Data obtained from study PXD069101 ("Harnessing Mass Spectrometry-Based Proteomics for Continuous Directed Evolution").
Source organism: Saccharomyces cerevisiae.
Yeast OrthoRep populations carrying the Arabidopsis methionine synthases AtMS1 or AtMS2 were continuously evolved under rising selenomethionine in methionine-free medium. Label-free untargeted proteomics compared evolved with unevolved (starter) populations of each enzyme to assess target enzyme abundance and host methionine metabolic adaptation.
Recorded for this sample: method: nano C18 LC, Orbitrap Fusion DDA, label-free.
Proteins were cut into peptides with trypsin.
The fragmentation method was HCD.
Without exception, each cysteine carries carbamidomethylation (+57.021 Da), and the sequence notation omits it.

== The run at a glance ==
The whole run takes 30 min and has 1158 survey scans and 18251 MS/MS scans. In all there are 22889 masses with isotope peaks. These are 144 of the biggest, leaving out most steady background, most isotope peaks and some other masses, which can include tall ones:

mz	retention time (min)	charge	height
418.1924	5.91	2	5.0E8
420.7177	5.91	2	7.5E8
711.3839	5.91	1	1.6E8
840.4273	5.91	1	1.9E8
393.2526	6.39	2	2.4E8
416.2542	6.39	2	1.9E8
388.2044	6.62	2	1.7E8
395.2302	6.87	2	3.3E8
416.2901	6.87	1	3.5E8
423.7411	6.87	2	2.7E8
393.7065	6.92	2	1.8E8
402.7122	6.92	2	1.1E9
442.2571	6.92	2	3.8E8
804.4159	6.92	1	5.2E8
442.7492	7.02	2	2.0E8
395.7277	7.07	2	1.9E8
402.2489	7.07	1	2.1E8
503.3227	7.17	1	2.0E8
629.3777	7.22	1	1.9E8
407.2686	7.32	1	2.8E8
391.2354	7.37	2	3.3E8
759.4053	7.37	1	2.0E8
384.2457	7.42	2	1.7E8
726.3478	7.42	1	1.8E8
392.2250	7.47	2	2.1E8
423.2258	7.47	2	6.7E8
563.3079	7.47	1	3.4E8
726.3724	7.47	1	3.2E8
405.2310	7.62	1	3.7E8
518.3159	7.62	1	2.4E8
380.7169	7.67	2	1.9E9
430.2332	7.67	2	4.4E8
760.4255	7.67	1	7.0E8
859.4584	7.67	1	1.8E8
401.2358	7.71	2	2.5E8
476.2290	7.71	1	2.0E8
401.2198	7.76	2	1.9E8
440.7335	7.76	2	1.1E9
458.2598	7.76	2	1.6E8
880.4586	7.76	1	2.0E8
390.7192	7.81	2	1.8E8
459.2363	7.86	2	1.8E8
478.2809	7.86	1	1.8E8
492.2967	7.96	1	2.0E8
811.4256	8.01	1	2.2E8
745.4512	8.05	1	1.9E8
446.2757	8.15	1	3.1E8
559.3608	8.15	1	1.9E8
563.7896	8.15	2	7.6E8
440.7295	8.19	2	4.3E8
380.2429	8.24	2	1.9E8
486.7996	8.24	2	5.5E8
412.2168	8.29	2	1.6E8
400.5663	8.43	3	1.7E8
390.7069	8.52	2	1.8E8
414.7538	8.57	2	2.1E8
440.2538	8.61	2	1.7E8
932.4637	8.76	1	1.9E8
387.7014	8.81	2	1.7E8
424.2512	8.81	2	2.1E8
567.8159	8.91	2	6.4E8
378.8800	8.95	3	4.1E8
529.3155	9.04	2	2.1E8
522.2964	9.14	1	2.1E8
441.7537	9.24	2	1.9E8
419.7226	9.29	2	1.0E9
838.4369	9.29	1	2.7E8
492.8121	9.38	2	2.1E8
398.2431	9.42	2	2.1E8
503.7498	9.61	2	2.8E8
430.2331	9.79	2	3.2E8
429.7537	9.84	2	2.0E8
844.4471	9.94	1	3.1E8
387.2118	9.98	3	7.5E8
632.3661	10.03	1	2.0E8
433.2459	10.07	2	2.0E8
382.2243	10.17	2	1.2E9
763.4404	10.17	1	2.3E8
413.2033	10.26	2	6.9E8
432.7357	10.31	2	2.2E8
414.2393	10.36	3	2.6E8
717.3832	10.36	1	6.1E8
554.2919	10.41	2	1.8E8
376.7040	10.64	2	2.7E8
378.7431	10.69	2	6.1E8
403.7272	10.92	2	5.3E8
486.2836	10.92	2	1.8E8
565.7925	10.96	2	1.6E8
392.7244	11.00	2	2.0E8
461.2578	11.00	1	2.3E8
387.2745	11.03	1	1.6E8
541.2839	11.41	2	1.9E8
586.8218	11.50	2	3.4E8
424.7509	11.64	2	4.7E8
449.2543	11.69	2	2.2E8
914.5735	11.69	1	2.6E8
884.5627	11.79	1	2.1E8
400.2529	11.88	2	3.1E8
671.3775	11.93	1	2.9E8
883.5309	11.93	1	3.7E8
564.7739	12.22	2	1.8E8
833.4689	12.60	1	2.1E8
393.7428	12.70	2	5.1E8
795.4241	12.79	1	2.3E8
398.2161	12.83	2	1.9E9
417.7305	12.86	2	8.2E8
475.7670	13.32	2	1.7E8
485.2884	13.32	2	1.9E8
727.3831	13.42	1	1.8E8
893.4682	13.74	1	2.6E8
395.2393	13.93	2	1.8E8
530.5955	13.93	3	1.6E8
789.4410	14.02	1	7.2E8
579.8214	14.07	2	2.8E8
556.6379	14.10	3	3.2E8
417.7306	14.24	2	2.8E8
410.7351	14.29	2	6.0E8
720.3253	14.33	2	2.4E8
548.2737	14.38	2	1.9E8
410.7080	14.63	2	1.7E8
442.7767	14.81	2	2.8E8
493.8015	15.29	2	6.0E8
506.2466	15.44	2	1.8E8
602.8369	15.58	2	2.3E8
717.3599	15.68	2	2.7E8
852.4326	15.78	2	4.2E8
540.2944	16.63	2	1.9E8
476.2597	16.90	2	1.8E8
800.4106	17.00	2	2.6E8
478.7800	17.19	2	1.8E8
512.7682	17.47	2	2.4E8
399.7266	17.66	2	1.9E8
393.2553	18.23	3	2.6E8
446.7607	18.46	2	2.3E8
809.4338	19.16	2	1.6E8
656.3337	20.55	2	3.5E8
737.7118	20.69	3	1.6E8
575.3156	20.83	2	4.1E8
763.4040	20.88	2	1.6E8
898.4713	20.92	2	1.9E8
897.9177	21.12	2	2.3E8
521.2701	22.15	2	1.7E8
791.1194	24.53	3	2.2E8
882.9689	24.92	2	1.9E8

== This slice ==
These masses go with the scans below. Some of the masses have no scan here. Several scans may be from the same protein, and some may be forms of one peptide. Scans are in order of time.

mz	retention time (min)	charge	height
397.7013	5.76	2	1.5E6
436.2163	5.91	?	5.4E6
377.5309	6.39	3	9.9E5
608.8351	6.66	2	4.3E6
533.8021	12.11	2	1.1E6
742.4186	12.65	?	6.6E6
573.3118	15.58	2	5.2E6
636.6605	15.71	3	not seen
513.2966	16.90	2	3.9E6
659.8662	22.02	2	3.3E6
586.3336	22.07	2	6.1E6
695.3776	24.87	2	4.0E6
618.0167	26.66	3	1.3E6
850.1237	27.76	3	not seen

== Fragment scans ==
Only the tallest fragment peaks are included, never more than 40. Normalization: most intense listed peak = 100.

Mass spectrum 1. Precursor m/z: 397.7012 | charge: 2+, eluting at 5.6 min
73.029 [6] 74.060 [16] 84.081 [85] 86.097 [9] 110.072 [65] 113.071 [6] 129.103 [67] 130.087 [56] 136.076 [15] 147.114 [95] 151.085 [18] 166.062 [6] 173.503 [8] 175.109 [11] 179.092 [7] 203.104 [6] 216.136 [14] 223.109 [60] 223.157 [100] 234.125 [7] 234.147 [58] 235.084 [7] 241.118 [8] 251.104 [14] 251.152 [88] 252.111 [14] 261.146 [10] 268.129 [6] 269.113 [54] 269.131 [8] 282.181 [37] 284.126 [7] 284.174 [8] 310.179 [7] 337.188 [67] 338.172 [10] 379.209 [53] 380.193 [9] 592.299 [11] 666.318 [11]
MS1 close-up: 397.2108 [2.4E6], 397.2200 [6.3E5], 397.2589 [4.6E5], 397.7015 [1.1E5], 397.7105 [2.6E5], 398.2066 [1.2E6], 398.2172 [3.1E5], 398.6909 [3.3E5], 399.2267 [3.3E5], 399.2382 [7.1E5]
Fragment ions: 147.114: y1+, 84.081: Imm-K-NH3, 129.103: y1-H2O+, 130.087: y1-NH3+, 74.060: a1+, 175.109: a2+, 592.299: y6+, 338.172: y7-H2O++, 203.104: b2+
Best hit: TTTSDAAK
Reliability: 0.90
Source protein: Flavoprotein-like protein YCP4 (YCP4, P25349)

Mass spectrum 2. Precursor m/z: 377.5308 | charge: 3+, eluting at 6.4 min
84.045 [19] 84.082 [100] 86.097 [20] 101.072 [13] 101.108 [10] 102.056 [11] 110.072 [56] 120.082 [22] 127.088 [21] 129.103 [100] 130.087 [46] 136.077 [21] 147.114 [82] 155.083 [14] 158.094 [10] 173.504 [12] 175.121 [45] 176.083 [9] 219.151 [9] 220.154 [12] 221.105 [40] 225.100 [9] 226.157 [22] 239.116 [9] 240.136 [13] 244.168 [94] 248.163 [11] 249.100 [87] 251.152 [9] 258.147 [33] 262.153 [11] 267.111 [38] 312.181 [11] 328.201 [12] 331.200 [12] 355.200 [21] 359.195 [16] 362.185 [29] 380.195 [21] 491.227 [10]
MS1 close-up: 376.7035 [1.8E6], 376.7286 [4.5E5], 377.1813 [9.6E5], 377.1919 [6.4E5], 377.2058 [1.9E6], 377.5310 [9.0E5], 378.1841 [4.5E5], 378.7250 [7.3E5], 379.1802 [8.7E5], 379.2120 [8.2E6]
Fragment ions: 129.103: y1-H2O+, 84.082: Imm-K-NH3, 147.114: y1+, 130.087: y1-NH3+, 84.045: Imm-E-H2O, 359.195: y3-H2O+, 101.072: Imm-Q, 240.136: b2-NH3+, 102.056: Imm-E, 248.163: y2+, 101.108: a1+
Best hit: KQEAPAEETK
Reliability: 0.60
Source protein: Dihydrolipoyllysine-residue acetyltransferase component of pyruvate dehydrogenase complex, mitochondrial (LAT1, P12695), if the peptide is right

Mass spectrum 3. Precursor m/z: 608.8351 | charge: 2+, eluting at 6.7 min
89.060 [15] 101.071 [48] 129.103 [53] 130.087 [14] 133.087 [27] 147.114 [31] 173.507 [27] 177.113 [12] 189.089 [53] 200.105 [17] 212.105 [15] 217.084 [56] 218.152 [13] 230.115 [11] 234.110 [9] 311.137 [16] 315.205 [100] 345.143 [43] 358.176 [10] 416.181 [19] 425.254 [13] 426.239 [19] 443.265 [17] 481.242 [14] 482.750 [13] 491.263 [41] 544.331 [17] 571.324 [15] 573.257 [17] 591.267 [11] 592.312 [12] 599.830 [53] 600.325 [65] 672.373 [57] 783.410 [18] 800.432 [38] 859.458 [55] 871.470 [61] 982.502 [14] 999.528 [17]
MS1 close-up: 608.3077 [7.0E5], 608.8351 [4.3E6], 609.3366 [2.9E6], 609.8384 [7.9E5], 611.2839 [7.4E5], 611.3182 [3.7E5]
Fragment ions: 600.325: prec-NH3++, 859.458: y9+, 129.103: y1-H2O+, 599.830: prec-H2O++, 101.071: a1+, 147.114: y1+, 212.105: b2-H2O+, 130.087: y1-NH3+, 230.115: b2+
Best hit: QTKPAAATTAEK
Reliability: 0.90
Source protein: Flavoprotein-like protein YCP4 (YCP4, P25349)

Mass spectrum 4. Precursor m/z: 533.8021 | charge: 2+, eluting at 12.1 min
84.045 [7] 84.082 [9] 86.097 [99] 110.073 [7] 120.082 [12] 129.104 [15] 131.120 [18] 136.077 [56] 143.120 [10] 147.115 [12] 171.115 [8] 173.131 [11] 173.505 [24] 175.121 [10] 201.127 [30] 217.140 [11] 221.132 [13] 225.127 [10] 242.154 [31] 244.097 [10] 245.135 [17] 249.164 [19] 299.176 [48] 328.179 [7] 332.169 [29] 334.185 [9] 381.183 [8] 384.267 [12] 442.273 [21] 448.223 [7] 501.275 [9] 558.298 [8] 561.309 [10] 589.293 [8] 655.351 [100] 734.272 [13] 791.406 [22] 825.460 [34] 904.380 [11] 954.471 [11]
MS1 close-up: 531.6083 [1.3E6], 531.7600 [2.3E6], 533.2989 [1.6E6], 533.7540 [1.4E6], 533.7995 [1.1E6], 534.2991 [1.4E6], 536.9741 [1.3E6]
Fragment ions: 655.351: y7+, 86.097: Imm-L/I, 299.176: b3+, 825.460: y9+, 242.154: b2+, 129.104: y1-H2O+, 147.115: y1+, 143.120: int. GL-CO, 225.127: b2-NH3+, 84.082: Imm-K-NH3, 501.275: y5+, 381.183: int. PGPE, 558.298: y6+, 171.115: int. GL, 84.045: Imm-E-H2O, 328.179: y7++
Best hit: LQGLPGPEAGK
Reliability: 0.99
Source protein: Probable pseudouridine-5'-phosphatase YKL033W-A (YKL033W-A, Q86ZR7)

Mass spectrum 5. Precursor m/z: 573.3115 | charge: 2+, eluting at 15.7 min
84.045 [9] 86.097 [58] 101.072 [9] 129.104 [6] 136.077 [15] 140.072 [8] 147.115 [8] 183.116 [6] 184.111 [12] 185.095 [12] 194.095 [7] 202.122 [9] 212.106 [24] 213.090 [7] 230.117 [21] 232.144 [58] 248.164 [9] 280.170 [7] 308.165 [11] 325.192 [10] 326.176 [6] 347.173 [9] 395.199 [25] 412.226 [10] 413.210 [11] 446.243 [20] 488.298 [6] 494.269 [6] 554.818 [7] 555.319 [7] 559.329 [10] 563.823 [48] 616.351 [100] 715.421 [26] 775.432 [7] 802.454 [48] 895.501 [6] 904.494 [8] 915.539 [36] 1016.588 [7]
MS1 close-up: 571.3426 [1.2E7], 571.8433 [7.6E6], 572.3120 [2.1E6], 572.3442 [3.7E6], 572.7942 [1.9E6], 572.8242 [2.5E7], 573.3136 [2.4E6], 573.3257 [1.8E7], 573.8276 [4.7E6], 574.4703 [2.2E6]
Fragment ions: 86.097: Imm-L/I, 230.117: a2+, 84.045: Imm-E-H2O, 101.072: a1+, 248.164: y2+, 147.115: y1+, 775.432: y7+, 129.104: y1-H2O+
Best hit: QELADDLITK
Reliability: 0.90
Source protein: 26S proteasome regulatory subunit RPN2 (RPN2, P32565)

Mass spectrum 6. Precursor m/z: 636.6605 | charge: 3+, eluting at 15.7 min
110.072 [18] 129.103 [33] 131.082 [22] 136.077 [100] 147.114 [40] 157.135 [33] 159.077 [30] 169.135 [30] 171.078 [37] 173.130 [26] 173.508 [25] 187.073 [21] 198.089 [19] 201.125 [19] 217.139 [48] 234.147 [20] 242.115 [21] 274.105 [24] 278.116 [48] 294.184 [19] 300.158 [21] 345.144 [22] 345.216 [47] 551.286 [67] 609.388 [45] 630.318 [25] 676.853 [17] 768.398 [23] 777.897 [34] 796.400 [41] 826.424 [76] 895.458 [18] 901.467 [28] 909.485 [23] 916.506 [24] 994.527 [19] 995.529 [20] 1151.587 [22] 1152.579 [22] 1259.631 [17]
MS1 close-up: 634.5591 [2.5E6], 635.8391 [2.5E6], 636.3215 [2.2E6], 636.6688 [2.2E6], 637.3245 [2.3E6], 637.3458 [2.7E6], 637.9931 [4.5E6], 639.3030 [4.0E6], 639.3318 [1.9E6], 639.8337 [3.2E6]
Fragment ions: 136.077: Imm-Y, 217.139: a2+, 147.114: y1+, 129.103: y1-H2O+, 630.318: y13++, 768.398: y15++, 110.072: Imm-H, 1259.631: y13+
Best hit: IMQYIAAASSTHTESIGK
Reliability: 0.60
Source protein: Myosin-5 (MYO5, Q04439), if the peptide is right

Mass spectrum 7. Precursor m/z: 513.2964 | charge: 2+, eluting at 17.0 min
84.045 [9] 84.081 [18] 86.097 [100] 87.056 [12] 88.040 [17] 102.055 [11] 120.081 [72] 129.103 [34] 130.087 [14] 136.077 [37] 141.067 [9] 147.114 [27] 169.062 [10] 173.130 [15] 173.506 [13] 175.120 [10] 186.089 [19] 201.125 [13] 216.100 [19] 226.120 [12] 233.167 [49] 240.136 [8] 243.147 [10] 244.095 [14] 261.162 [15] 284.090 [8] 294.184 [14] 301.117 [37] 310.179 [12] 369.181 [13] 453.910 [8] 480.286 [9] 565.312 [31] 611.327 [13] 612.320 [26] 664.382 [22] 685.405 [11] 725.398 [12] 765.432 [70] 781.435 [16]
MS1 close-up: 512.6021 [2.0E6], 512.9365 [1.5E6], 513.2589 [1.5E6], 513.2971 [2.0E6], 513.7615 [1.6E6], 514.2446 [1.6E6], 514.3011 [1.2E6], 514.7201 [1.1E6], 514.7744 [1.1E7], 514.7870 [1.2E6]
Fragment ions: 86.097: Imm-L/I, 120.081: Imm-F, 765.432: y6+, 233.167: a2+, 136.077: Imm-Y, 565.312: y4+, 664.382: y5+, 261.162: b2+, 173.130: int. TV-CO, 201.125: int. TV, 175.120: y1+, 84.045: Imm-Q-NH3
Best hit: FLTVQYVR
Reliability: 0.98
Source protein: Ubiquitin carboxyl-terminal hydrolase 6 (UBP6, P43593)

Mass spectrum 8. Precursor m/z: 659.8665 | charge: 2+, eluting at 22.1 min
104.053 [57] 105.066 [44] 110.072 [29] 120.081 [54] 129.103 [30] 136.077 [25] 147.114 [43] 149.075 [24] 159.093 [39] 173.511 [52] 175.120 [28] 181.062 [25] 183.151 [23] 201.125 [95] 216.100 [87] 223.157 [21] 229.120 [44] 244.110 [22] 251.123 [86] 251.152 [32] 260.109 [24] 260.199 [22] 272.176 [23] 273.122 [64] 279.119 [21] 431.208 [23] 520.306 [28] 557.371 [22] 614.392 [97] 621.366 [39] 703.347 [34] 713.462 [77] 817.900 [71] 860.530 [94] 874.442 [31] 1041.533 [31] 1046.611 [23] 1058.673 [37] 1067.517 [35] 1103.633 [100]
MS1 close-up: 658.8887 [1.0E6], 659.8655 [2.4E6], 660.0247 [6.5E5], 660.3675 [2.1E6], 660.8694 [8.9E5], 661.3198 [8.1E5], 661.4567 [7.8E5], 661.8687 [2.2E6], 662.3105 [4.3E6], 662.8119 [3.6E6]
Fragment ions: 1103.633: y10+, 614.392: y6+, 201.125: int. TV, 860.530: y8+, 216.100: b2+, 713.462: y7+, 273.122: b3+, 120.081: Imm-F, 147.114: y1+, 159.093: Imm-W, 1041.533: b10-H2O+, 129.103: y1-H2O+, 1046.611: y9+, 557.371: y5+, 260.199: y2+, 244.110: int. GW
Best hit: SQGWFVGPTVIK
Reliability: 0.99
Source protein: Delta-1-pyrroline-5-carboxylate dehydrogenase, mitochondrial (PUT2, P07275)

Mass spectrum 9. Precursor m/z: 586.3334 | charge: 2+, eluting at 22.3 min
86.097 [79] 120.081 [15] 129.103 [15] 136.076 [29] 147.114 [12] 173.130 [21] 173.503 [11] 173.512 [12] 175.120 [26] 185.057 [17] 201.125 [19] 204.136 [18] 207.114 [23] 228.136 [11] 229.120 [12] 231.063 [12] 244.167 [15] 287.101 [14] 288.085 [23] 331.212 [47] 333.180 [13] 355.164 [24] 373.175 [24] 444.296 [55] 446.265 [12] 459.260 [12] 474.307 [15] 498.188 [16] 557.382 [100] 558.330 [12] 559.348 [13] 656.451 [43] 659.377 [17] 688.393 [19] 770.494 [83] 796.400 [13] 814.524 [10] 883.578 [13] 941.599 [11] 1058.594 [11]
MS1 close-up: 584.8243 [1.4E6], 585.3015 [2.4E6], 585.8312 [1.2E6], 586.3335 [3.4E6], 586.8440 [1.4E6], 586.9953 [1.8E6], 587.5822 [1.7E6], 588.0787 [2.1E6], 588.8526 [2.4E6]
Fragment ions: no ion series assigned
Best hit: no peptide assigned

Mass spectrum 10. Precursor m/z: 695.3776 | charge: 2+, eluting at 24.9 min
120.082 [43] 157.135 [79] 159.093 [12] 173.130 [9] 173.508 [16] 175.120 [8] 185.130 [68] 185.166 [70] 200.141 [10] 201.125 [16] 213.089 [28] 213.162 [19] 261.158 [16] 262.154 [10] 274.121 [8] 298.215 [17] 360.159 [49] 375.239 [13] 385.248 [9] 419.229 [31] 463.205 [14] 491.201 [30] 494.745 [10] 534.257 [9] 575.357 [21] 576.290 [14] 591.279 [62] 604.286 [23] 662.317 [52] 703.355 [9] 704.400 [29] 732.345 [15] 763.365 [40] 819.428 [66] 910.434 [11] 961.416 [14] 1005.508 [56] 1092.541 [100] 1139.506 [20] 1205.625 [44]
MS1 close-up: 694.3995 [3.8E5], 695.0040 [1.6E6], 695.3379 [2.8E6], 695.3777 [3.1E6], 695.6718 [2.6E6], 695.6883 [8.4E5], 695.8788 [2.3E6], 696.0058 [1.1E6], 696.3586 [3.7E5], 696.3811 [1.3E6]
Fragment ions: 1092.541: y9+, 157.135: a2+, 185.130: b2+, 819.428: y7+, 1005.508: y8+, 1205.625: y10+, 704.400: y6+, 575.357: y5+, 298.215: b3+, 201.125: int. LS, 375.239: y3+, 159.093: Imm-W, 262.154: y2+, 494.745: y8-NH3++, 385.248: b4+, 173.130: int. LS-CO, 175.120: y1+, 274.121: int. SW
Best hit: AILSWDESILSR
Reliability: 0.99
Source protein: Homocysteine S-methyltransferase 2 (SAM4, Q08985)

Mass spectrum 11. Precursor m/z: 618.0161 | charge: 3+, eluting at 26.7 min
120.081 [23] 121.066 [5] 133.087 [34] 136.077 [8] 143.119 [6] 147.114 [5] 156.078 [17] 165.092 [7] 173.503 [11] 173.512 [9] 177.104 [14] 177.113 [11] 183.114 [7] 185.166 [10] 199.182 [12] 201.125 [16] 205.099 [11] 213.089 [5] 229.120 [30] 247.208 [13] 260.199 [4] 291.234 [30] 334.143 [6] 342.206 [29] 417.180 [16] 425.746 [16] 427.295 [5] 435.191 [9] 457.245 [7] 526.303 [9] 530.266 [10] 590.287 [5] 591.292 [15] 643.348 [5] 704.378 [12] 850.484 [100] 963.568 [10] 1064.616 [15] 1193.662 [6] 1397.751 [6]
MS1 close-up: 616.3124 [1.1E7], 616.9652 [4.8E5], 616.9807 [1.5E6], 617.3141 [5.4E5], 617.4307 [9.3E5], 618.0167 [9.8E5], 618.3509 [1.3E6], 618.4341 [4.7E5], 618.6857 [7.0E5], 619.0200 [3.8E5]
Fragment ions: 850.484: y7+, 229.120: b2+, 342.206: b3+, 120.081: Imm-F, 201.125: a2+, 425.746: y7++, 591.292: int. PNIHE, 1064.616: y9+, 177.104: int. GF-CO, 704.378: int. PNIHEL, 205.099: int. GF, 963.568: y8+, 435.191: int. GFET, 526.303: y4+, 1397.751: y12+, 334.143: int. GFE, 1193.662: y10+, 147.114: y1+, 260.199: y2+
Best hit: LDLIGFETIPNIHELK
Reliability: 0.99
Source protein: Homocysteine S-methyltransferase 2 (SAM4, Q08985)

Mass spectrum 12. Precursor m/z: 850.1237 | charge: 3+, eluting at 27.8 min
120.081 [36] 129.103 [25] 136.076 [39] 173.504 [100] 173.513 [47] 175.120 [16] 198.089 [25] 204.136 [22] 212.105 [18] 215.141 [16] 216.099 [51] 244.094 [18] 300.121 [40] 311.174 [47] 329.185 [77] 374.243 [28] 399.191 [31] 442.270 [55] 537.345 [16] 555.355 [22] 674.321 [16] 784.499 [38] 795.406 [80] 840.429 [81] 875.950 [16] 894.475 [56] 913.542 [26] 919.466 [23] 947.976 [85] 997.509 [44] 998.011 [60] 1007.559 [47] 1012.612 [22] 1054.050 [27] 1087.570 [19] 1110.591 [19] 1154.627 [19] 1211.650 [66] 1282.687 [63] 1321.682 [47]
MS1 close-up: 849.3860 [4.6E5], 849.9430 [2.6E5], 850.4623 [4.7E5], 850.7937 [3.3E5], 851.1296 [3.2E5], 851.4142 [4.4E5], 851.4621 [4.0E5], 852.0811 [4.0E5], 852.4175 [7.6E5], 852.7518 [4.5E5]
Fragment ions: 947.976: y19++, 840.429: y16++, 329.185: b3+, 998.011: y20++ iso1, 442.270: b4+, 216.099: b2+, 311.174: b3-H2O+, 1321.682: y13+, 997.509: y20++, 120.081: Imm-F, 374.243: y4+, 1054.050: y21++, 129.103: y1-H2O+, 198.089: b2-H2O+, 919.466: y18++, 204.136: y2+, 555.355: b5+, 1087.570: y11+, 1110.591: y22++, 212.105: int. PN, 875.950: y17++, 537.345: b5-H2O+, 215.141: int. TI
Best hit: NTILLVGSAPNFPHGIADDIEGLGK
Reliability: 0.99
Source protein: Sphingosine-1-phosphate lyase (DPL1, Q05567)

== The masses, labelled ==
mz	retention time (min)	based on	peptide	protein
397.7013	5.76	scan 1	TTTSDAAK	YCP4
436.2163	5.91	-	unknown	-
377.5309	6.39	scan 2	KQEAPAEETK (uncertain)	LAT1, if the peptide is right
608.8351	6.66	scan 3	QTKPAAATTAEK	YCP4
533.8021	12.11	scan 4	LQGLPGPEAGK	YKL033W-A
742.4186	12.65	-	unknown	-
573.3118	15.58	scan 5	QELADDLITK	RPN2
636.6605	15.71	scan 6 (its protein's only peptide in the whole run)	IMQYIAAASSTHTESIGK (uncertain)	MYO5, if the peptide is right (rests on one peptide)
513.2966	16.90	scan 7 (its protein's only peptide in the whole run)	FLTVQYVR	UBP6 (rests on one peptide)
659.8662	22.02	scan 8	SQGWFVGPTVIK	PUT2
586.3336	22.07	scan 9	unknown	-
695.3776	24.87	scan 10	AILSWDESILSR	SAM4
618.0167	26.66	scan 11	LDLIGFETIPNIHELK	SAM4
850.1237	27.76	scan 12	NTILLVGSAPNFPHGIADDIEGLGK	DPL1

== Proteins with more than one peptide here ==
- Scans 1 and 3: 2 peptides of Flavoprotein-like protein YCP4 (YCP4, P25349). These scans cover residues 214-221 and 223-234 of its 247 residues.
- Scans 10 and 11: 2 peptides of Homocysteine S-methyltransferase 2 (SAM4, Q08985). These scans cover residues 167-194 of its 325 residues.